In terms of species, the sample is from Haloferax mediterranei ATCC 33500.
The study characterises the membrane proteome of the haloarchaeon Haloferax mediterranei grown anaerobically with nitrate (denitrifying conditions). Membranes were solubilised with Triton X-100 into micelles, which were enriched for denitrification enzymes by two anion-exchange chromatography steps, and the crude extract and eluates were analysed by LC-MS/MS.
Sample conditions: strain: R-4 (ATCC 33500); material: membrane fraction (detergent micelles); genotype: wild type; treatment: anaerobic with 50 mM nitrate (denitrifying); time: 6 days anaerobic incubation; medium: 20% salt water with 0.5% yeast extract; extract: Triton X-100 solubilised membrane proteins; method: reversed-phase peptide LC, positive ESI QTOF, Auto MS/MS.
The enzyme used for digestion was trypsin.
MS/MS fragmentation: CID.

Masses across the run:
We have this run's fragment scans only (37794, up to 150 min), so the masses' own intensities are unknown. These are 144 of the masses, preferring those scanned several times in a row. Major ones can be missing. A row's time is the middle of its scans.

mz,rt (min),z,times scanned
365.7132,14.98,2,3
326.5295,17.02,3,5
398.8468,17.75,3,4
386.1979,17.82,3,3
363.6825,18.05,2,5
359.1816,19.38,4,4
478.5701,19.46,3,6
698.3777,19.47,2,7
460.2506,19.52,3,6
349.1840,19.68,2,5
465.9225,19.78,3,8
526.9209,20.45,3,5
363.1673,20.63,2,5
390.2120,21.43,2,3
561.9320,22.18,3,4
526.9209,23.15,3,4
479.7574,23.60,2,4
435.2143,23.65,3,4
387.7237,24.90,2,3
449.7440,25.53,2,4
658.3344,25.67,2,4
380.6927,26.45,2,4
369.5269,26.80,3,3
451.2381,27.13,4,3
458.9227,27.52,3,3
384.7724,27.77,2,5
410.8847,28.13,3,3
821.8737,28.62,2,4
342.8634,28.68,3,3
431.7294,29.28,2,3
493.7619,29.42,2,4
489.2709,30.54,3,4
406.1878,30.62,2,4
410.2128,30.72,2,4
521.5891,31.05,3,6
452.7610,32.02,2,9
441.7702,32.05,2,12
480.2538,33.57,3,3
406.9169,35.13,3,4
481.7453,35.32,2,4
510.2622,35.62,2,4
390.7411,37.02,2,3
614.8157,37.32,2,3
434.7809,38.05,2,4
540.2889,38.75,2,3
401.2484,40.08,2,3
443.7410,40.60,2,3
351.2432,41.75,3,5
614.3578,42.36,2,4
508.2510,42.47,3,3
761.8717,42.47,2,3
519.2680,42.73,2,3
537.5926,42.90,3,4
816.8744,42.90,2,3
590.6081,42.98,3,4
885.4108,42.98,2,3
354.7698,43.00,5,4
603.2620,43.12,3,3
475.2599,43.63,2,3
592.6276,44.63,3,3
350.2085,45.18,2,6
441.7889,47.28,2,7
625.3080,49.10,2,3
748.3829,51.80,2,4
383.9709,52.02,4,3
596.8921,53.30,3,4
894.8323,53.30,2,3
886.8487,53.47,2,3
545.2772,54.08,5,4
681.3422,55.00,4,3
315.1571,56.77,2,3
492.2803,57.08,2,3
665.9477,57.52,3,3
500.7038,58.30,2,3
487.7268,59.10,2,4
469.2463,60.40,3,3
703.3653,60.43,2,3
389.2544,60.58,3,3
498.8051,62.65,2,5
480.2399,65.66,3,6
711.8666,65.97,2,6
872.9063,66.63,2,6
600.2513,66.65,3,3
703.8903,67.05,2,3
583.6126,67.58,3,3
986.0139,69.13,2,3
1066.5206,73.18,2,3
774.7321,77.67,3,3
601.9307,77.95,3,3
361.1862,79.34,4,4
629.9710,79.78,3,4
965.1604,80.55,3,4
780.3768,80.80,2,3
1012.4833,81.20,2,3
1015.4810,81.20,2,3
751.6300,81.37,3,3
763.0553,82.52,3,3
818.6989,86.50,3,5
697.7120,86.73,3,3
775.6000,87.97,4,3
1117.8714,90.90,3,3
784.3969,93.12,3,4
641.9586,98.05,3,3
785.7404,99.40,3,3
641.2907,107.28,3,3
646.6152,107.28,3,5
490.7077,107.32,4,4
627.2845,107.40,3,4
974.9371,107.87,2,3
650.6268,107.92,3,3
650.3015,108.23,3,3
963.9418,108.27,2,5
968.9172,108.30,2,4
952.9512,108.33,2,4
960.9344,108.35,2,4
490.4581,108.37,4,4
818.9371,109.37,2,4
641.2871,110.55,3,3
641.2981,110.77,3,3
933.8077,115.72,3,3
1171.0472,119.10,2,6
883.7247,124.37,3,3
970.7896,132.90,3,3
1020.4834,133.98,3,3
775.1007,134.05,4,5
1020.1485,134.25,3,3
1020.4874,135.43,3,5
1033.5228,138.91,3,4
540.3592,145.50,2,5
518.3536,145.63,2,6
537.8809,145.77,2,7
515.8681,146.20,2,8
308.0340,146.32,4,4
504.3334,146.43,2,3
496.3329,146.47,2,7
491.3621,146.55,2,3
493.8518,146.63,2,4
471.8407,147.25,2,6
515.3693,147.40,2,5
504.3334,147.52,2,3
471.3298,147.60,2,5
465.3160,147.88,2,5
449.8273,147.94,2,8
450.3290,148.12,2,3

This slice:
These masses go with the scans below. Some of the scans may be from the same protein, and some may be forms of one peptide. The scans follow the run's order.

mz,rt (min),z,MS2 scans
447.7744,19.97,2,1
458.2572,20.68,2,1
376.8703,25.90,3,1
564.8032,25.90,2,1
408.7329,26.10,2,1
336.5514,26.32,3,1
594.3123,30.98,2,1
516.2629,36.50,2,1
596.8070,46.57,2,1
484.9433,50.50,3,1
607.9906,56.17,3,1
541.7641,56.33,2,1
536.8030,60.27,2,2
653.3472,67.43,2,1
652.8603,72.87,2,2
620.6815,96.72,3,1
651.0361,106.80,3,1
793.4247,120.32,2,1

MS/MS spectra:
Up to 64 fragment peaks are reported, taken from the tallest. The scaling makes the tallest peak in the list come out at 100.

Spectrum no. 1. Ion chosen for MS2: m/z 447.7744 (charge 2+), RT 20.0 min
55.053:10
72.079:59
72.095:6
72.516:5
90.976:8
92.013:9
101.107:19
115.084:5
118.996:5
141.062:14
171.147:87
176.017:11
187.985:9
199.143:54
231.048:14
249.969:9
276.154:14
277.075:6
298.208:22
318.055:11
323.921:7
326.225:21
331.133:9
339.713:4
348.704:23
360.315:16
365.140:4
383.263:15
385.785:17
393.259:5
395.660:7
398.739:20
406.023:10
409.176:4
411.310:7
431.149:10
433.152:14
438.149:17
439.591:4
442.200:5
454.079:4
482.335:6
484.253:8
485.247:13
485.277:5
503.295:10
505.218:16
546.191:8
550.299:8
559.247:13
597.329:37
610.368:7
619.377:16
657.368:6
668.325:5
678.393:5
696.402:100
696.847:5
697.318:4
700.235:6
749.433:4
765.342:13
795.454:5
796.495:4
Fragment matches: 696.402 y6 | 171.147 a2 | 72.079 immonium V | 199.143 b2 | 597.329 y5 | 348.704 y6++ | 298.208 b3 | 101.107 immonium K | 383.263 int VVLA | 276.154 y2 | 484.253 y4 | 482.335 b5 | 678.393 y6-H2O
Possible identities:
- VVVLAHEK	98%
Source protein: DUF1611 domain-containing protein (HFX_2661, I3R7X9)

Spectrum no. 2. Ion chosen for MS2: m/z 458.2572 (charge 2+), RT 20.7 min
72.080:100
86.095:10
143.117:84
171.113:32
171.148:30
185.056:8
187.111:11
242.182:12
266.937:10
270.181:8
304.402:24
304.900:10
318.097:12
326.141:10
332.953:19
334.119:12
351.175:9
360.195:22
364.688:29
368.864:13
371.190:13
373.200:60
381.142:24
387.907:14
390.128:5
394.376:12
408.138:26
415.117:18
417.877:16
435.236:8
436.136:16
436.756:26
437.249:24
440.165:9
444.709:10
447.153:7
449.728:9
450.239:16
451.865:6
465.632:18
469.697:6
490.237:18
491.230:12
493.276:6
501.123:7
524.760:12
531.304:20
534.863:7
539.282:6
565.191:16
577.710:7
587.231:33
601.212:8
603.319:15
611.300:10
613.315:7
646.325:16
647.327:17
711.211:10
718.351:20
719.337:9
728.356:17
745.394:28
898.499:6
Fragment matches: 72.080 immonium V | 143.117 a2 | 373.200 y6++ | 171.113 b2 | 364.688 y6-NH3++ | 745.394 y6 | 360.195 y3 | 531.304 y4 | 728.356 y6-NH3 | 646.325 y5 | 242.182 a3 | 86.095 immonium L/I | 270.181 b3 | 539.282 b5-NH3
Possible identities:
- GLVDK(+43.01)GQR	90%
Source protein: DNA binding domain-containing protein (HFX_2863, I3R8H3)

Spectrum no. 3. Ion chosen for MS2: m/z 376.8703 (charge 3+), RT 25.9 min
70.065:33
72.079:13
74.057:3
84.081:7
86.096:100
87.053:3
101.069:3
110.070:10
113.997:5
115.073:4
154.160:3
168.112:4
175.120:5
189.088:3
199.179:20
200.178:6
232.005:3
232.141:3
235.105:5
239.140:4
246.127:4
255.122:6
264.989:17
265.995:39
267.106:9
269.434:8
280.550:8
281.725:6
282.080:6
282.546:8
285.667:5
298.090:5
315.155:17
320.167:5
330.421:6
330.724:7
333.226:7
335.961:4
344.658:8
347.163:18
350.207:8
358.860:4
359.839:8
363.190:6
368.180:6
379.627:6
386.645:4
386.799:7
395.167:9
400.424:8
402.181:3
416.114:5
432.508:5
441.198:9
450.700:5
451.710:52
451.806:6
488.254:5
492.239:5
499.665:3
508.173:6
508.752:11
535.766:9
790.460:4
Fragment matches: 86.096 immonium L/I | 451.710 y7++ | 199.179 a2 | 315.155 y5++ | 110.070 immonium H | 395.167 y6++ | 175.120 y1 | 492.239 y4
Possible identities:
- LILC(+57.02)HESTR	90%
Source protein: DUF1611 domain-containing protein (HFX_2661, I3R7X9)

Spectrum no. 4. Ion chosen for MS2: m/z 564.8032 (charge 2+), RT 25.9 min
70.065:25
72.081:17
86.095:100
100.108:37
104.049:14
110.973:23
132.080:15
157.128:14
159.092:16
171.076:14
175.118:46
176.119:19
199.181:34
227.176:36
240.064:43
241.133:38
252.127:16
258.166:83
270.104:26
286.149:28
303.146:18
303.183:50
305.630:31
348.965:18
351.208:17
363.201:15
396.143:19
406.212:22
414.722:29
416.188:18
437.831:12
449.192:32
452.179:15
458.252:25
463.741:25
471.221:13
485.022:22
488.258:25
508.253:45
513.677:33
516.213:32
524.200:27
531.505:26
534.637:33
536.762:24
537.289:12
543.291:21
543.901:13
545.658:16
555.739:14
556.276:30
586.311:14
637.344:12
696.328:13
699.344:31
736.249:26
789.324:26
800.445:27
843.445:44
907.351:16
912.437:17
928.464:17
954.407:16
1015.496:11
Fragment matches: 86.095 immonium L/I | 175.118 y1 | 508.253 y8++ | 227.176 b2 | 199.181 a2 | 556.276 prec-NH3++ | 789.324 y6 | 363.201 y3 | 637.344 b5 | 1015.496 y8
Possible identities:
- LILC(+57.02)HESTR	90%
Source protein: DUF1611 domain-containing protein (HFX_2661, I3R7X9)

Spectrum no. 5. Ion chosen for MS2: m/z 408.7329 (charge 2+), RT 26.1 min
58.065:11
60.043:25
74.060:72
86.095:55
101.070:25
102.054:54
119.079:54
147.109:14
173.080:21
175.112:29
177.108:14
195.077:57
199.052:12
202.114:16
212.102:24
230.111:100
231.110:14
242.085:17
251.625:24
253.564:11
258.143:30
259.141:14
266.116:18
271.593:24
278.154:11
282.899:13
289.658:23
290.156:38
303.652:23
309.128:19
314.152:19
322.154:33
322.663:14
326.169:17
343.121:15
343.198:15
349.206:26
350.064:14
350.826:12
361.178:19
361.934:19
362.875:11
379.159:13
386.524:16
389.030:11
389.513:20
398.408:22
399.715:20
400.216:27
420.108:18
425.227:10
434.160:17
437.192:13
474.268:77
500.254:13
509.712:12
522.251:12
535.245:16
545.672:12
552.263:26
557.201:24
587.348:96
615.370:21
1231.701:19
Fragment matches: 230.111 b2 | 587.348 y5 | 474.268 y4 | 74.060 a1 | 86.095 immonium L/I | 400.216 prec-NH3++ | 349.206 y6-H2O++ | 101.070 immonium Q | 212.102 b2-H2O | 361.178 y3 | 326.169 b3-NH3 | 202.114 a2 | 343.198 b3
Possible identities:
- TQLLADR	90%
Source protein: ATPase P (zntA, I3RA04)

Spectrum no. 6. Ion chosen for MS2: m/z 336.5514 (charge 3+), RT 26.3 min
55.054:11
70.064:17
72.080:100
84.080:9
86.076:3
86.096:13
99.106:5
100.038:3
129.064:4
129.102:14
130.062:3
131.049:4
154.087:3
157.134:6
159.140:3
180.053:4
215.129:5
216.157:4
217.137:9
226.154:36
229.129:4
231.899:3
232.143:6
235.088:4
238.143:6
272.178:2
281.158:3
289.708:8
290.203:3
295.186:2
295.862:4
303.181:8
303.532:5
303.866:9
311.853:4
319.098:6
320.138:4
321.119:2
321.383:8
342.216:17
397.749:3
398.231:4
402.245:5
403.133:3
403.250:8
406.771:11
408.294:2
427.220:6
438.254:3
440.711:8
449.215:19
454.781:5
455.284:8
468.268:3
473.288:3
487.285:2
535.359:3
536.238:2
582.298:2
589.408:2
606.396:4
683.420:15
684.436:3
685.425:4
Fragment matches: 72.080 immonium V | 70.064 immonium P | 342.216 y6++ | 683.420 y6 | 86.096 immonium L/I | 84.080 immonium K-NH3 | 303.181 y2 | 454.781 y8++ | 402.245 y3 | 606.396 b6 | 535.359 b5 | 397.749 y7-NH3++ | 473.288 y4 | 295.186 b6-NH3++
Possible identities:
- VPKPIAVQR	98%
Source protein: non-specific serine/threonine protein kinase (rio1, I3R0X6)

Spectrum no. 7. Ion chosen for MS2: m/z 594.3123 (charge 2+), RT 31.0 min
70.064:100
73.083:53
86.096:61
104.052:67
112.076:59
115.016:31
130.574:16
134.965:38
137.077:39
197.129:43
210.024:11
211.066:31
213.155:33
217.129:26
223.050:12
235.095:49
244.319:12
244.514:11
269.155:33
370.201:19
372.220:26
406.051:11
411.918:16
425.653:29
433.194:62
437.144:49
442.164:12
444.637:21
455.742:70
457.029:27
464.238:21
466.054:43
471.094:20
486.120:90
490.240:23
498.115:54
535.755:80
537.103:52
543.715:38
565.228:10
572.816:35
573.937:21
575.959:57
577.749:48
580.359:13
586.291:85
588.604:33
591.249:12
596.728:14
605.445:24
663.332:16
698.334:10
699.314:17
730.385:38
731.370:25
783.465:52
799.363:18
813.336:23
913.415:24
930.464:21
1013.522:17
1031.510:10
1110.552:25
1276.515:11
Fragment matches: 86.096 immonium L/I | 372.220 y3-NH3 | 930.464 y7 | 799.363 b6 | 1013.522 b8 | 1031.510 y8 | 698.334 b5
Possible identities:
- RTNYYTLTR	70%
Source protein: DNA binding domain-containing protein (HFX_2863, I3R8H3), if the peptide is right

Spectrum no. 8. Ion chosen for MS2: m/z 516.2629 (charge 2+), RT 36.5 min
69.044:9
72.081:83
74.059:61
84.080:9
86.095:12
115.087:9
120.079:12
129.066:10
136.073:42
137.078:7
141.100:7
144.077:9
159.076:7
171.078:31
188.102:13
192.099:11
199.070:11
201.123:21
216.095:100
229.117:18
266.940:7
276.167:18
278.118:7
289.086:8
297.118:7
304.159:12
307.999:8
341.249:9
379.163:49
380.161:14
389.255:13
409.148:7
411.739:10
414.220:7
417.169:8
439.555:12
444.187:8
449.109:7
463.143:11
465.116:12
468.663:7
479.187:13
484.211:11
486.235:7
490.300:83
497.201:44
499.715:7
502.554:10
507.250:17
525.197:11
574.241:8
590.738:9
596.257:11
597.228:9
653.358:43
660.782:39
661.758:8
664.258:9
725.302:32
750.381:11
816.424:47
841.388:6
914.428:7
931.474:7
Fragment matches: 216.095 b2 | 490.300 y4 | 74.059 a1 | 379.163 b3 | 816.424 y6 | 653.358 y5 | 136.073 immonium Y | 276.167 y2 | 507.250 prec-H2O++ | 389.255 y3 | 188.102 a2 | 86.095 immonium L/I | 525.197 b4-NH3 | 199.070 b2-NH3 | 137.078 immonium Y 13C
Possible identities:
- TNYYTLTR	99%
Source protein: DNA binding domain-containing protein (HFX_2863, I3R8H3)

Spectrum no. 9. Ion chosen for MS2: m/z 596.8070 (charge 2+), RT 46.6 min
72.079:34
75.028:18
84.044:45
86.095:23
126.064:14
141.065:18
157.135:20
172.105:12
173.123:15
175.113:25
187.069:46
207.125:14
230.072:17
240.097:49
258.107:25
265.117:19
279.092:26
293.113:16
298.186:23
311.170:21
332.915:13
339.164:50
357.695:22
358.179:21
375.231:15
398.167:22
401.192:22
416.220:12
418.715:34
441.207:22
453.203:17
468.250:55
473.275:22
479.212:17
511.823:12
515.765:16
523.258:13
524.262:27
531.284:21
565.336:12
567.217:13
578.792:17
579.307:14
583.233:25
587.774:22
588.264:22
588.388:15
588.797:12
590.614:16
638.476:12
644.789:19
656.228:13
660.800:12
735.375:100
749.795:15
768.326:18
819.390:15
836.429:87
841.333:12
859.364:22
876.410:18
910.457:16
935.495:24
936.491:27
Fragment matches: 735.375 y6 | 836.429 y7 | 468.250 y8++ | 339.164 b3-H2O | 240.097 b2-H2O | 84.044 immonium E-H2O | 418.715 y7++ | 72.079 immonium V | 936.491 y8 13C | 258.107 b2 | 935.495 y8 | 86.095 immonium L/I | 531.284 y4 | 819.390 y7-NH3
Possible identities:
- EQVTGFENLR	90%
Source protein: ATPase P (zntA, I3RA04)

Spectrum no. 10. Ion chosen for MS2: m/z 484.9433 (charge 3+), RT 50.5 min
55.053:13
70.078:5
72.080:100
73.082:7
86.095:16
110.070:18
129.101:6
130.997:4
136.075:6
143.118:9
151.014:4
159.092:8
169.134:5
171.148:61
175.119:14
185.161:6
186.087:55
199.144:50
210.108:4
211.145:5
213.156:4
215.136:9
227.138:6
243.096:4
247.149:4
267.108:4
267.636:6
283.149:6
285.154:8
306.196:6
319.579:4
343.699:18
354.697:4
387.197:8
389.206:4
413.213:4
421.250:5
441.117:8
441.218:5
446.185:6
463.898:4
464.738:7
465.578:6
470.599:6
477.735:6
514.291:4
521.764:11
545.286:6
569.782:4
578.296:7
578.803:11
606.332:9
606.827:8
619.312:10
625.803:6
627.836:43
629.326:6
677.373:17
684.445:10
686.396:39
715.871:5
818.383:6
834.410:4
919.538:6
Relative to scan 1, this peptide measures about 558.27 Da heavier. Recurring here: scan 1's b2. Shifted by that mass, divided by the ion's charge: scan 1's y2 to 834.410 (y6 here), y6++ to 627.836 (y10++ here).
Fragment matches: 72.080 immonium V | 171.148 a2 | 199.144 b2 | 627.836 y10++ | 110.070 immonium H | 677.373 y11++ | 86.095 immonium L/I | 175.119 y1 | 521.764 y8++ | 619.312 y10-NH3++ | 387.197 y3 | 578.296 y9++ | 73.082 immonium V 13C | 267.636 y4++ | 477.735 y7-NH3++ | 919.538 b8 | 834.410 y6 | 569.782 y9-NH3++ | 267.108 int HE
Possible identities:
- VVVLAHEK(+43.01)FPDR	85%
Source protein: DUF1611 domain-containing protein (HFX_2661, I3R7X9)

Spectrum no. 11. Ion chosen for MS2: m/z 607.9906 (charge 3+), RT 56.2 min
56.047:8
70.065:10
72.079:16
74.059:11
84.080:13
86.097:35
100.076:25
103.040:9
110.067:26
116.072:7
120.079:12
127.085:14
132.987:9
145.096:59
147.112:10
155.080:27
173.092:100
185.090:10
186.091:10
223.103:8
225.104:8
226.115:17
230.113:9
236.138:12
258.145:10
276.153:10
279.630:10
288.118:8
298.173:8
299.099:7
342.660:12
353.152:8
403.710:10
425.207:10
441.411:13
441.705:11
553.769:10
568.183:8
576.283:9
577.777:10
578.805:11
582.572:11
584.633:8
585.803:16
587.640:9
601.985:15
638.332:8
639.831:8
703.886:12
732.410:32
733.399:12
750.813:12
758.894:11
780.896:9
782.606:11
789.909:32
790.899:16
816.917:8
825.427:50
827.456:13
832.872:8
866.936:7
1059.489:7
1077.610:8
Fragment matches: 173.092 b2 | 145.096 a2 | 825.427 y16++ | 86.097 immonium L/I | 789.909 y15++ | 732.410 y14++ | 155.080 b2-H2O | 226.115 b3-H2O | 72.079 immonium V | 601.985 prec-H2O+++ | 827.456 y8 | 84.080 immonium K-NH3 | 703.886 y13++ | 74.059 y1++ | 441.705 b9++ | 70.065 immonium P | 276.153 y2 | 147.112 y1 | 258.145 y2-H2O | 780.896 y15-H2O++ | 816.917 y16-NH3++ | 288.118 int TAD | 1077.610 y10 | 866.936 y17-H2O++
Possible identities:
- ATADGETVHLGGPNLIEK	90%
Source protein: ATPase P (zntA, I3RA04)

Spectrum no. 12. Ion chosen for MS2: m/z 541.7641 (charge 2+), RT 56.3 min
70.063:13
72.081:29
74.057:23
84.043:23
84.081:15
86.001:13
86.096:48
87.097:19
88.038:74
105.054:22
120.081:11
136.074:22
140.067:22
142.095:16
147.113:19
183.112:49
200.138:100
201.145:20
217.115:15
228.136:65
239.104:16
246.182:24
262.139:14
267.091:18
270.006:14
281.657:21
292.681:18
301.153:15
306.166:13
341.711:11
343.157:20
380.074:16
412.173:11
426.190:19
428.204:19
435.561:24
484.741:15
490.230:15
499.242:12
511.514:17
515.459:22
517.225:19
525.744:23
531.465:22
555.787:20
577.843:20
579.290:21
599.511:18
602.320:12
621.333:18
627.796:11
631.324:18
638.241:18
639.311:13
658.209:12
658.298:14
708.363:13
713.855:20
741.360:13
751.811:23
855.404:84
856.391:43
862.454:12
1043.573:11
Fragment matches: 200.138 a2 | 855.404 y7 | 88.038 immonium D | 228.136 b2 | 86.096 immonium L/I | 72.081 immonium V | 343.157 b3 | 426.190 b4-H2O | 147.113 y1 | 428.204 y7++ | 84.081 immonium K-NH3 | 484.741 y8++ | 262.139 y2 | 639.311 y5 | 120.081 immonium F
Possible identities:
- NLDTVMFDK	98%
Source protein: ATPase P (zntA, I3RA04)

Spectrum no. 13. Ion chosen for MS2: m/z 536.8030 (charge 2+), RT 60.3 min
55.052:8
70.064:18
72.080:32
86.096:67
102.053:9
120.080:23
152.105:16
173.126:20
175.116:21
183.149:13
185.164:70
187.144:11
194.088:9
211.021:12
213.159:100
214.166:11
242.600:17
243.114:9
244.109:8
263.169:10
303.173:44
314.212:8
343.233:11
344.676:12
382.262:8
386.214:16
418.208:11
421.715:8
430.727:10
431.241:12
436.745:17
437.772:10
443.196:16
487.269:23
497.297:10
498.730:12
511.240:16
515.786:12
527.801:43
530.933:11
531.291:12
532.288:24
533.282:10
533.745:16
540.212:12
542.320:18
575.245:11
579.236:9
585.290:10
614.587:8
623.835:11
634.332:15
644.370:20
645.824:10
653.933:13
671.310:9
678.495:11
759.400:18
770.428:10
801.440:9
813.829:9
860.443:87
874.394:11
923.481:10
Fragment matches: 213.159 b2 | 860.443 y7 | 185.164 a2 | 86.096 immonium L/I | 303.173 y2 | 527.801 prec-H2O++ | 72.080 immonium V | 487.269 y8++ | 175.116 y1 | 644.370 y5 | 542.320 b5 | 759.400 y6 | 531.291 y4 | 418.208 y3 | 770.428 b7 | 430.727 y7++ | 314.212 b3 | 421.715 y7-H2O++
Possible identities:
- VLTDILDQR	99%
Source protein: TPR repeat-containing protein (tpr, I3R0V4)

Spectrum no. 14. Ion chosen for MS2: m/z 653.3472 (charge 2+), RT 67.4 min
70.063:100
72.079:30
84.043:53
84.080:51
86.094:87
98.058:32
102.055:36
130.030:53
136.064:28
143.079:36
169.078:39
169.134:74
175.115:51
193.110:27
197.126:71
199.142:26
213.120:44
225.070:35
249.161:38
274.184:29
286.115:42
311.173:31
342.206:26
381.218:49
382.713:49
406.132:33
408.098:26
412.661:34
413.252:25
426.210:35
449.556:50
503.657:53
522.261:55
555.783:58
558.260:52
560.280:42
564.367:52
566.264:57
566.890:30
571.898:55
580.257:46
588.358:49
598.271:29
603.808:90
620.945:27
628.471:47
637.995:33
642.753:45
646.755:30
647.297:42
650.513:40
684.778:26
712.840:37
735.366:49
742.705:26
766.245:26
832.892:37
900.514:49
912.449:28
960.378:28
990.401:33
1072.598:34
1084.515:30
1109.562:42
Fragment matches: 86.094 immonium L/I | 84.043 immonium E-H2O | 900.514 y8 | 647.297 b6 | 102.055 immonium E | 1072.598 y10 | 72.079 immonium V
Possible identities:
- MTATLELVEAAR selected as M+1	45%
Source protein: DUF1611 domain-containing protein (HFX_2661, I3R7X9), if the peptide is right

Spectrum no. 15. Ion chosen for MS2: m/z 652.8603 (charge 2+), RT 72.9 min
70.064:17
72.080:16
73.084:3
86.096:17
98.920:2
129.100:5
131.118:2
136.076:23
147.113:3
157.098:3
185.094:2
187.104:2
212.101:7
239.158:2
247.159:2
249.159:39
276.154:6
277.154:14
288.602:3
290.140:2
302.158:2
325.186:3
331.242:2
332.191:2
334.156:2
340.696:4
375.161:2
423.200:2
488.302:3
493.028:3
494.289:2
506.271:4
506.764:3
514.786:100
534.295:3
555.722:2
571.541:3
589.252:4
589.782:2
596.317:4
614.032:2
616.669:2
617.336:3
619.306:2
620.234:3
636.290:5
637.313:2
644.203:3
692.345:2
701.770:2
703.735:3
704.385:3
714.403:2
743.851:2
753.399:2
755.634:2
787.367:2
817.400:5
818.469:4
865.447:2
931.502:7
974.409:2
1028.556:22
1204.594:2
Fragment matches: 514.786 y9++ | 249.159 a2 | 136.076 immonium Y | 1028.556 y9 | 86.096 immonium L/I | 70.064 immonium P | 72.080 immonium V | 277.154 b2 | 931.502 y8 | 212.101 int PN | 276.154 y2 | 817.400 b7 | 129.100 y1-H2O | 596.317 y10++ | 506.271 y9-NH3++ | 704.385 y6 | 147.113 y1 | 488.302 y4 | 325.186 int PNL | 73.084 immonium V 13C
Possible identities:
- LYPNLDTLVEK	99%
Source protein: DNA binding domain-containing protein (HFX_2863, I3R8H3)

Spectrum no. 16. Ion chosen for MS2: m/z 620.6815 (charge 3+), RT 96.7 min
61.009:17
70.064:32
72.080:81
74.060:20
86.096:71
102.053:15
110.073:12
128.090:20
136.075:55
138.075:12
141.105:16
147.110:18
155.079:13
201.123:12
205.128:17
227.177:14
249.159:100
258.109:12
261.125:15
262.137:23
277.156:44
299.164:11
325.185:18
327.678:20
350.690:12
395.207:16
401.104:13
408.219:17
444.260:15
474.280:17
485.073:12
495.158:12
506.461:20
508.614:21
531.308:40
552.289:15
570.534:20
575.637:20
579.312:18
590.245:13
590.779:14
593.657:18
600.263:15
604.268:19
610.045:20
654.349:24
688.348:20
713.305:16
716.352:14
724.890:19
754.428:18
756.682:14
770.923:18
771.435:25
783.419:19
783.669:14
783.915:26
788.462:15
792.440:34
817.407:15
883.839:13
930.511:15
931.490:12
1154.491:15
Fragment matches: 249.159 a2 | 72.080 immonium V | 86.096 immonium L/I | 136.075 immonium Y | 277.156 b2 | 531.308 y5 | 792.440 y14++ | 70.064 immonium P | 783.915 y14-NH3++ | 262.137 y2 | 74.060 y1++ | 783.419 y14-H2O++ | 147.110 y1 | 325.185 int PNL | 474.280 y4 | 930.511 b8 | 102.053 immonium E | 817.407 b7 | 716.352 b6
Possible identities:
- LYPNLDTLVEK(+43.01)GLVDK	25%
Source protein: DNA binding domain-containing protein (HFX_2863, I3R8H3), if the peptide is right

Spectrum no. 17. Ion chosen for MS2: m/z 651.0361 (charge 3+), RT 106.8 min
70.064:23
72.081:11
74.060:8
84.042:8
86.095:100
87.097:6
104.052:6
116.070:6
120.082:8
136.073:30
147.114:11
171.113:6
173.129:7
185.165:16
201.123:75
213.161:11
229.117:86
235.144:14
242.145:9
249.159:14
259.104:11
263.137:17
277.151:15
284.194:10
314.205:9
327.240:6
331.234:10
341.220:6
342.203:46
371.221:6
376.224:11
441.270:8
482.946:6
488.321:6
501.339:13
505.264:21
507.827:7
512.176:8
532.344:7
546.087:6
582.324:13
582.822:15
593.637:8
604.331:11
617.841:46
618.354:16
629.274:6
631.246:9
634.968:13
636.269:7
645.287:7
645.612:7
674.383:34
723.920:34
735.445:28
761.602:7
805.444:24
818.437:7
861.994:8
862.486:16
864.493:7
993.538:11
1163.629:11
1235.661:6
Fragment matches: 86.095 immonium L/I | 229.117 b2 | 201.123 a2 | 342.203 b3 | 617.841 y12++ | 723.920 y14++ | 674.383 y13++ | 136.073 immonium Y | 735.445 y7 | 805.444 y15++ | 70.064 immonium P | 505.264 b4 | 263.137 int YV | 185.165 int VI-CO | 277.151 int LY | 582.822 y11++ 13C | 249.159 int LY-CO | 235.144 int YV-CO | 582.324 y11++ | 501.339 y5 | 376.224 int LYV | 1163.629 y11 | 993.538 y9 | 72.081 immonium V | 604.331 b5 | 213.161 int VI | 147.114 y1 | 331.234 y3 | 284.194 int VIA | 314.205 a3 | 861.994 y16++ | 74.060 y1++ | 864.493 y8 | 171.113 int GL | 341.220 int VIAG | 87.097 immonium L/I 13C
Possible identities:
- DLLYVIAGLEEPHGLAIK	99%
Source protein: DNA binding domain-containing protein (HFX_2863, I3R8H3)

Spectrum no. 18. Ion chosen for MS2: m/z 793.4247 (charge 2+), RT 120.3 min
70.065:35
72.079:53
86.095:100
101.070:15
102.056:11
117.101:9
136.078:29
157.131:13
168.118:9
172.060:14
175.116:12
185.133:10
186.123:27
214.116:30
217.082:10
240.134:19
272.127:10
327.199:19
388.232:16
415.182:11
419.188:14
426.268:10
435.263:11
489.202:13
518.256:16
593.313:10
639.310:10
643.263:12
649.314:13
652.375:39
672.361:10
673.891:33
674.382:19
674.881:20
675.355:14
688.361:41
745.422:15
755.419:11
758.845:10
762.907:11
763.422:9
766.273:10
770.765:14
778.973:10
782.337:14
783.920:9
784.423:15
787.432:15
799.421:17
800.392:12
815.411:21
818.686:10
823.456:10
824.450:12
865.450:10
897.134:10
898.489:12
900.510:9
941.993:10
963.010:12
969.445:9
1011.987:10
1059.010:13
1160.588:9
Fragment matches: 86.095 immonium L/I | 72.079 immonium V | 688.361 y6 | 214.116 b2 | 186.123 a2 | 327.199 b3 | 799.421 b7 | 518.256 y4 | 787.432 y7 | 784.423 prec-H2O++ | 419.188 y3 | 898.489 b8 | 175.116 y1 | 102.056 immonium E | 426.268 b4 | 900.510 y8 | 1160.588 y10
Possible identities:
- NVLVMELVGLVEDR	90%
Source protein: non-specific serine/threonine protein kinase (rio1, I3R0X6)

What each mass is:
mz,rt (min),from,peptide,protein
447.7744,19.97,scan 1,VVVLAHEK,DUF1611 domain-containing protein (I3R7X9)
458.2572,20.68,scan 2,GLVDK(+43.01)GQR,DNA binding domain-containing protein (I3R8H3)
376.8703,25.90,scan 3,LILC(+57.02)HESTR,DUF1611 domain-containing protein (I3R7X9)
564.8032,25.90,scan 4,LILC(+57.02)HESTR,DUF1611 domain-containing protein (I3R7X9)
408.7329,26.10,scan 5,TQLLADR,zntA
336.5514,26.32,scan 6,VPKPIAVQR,rio1
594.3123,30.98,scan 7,RTNYYTLTR (uncertain),"DNA binding domain-containing protein (I3R8H3), if the peptide is right"
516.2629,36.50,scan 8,TNYYTLTR,DNA binding domain-containing protein (I3R8H3)
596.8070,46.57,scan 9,EQVTGFENLR,zntA
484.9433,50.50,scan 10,VVVLAHEK(+43.01)FPDR,DUF1611 domain-containing protein (I3R7X9)
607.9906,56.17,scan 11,ATADGETVHLGGPNLIEK,zntA
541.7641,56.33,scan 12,NLDTVMFDK,zntA
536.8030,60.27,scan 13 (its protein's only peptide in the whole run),VLTDILDQR,tpr (rests on one peptide)
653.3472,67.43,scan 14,MTATLELVEAAR selected as M+1 (only a guess),"DUF1611 domain-containing protein (I3R7X9), if the peptide is right"
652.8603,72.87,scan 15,LYPNLDTLVEK,DNA binding domain-containing protein (I3R8H3)
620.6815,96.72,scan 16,LYPNLDTLVEK(+43.01)GLVDK (only a guess),"DNA binding domain-containing protein (I3R8H3), if the peptide is right"
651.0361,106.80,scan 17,DLLYVIAGLEEPHGLAIK,DNA binding domain-containing protein (I3R8H3)
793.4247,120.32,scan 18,NVLVMELVGLVEDR,rio1

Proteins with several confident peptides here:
- Scans 1, 3, 4 and 10: 3 peptides of DUF1611 domain-containing protein (HFX_2661, I3R7X9). These scans cover residues 7-18 and 253-261 of its 341 residues. Scan 14 may belong here too.
- Scans 2, 8, 15 and 17: 4 peptides of DNA binding domain-containing protein (HFX_2863, I3R8H3). These scans cover residues 10-27, 43-61 and 65-72 of its 95 residues. Scans 7 and 16 may belong here too.
- Scans 5, 9, 11 and 12: 4 peptides of ATPase P (zntA, I3RA04). These scans cover residues 372-378, 457-465, 521-530 and 536-553 of its 778 residues.
- Scans 6 and 18: 2 peptides of non-specific serine/threonine protein kinase (rio1, I3R0X6). These scans cover residues 161-183 of its 284 residues.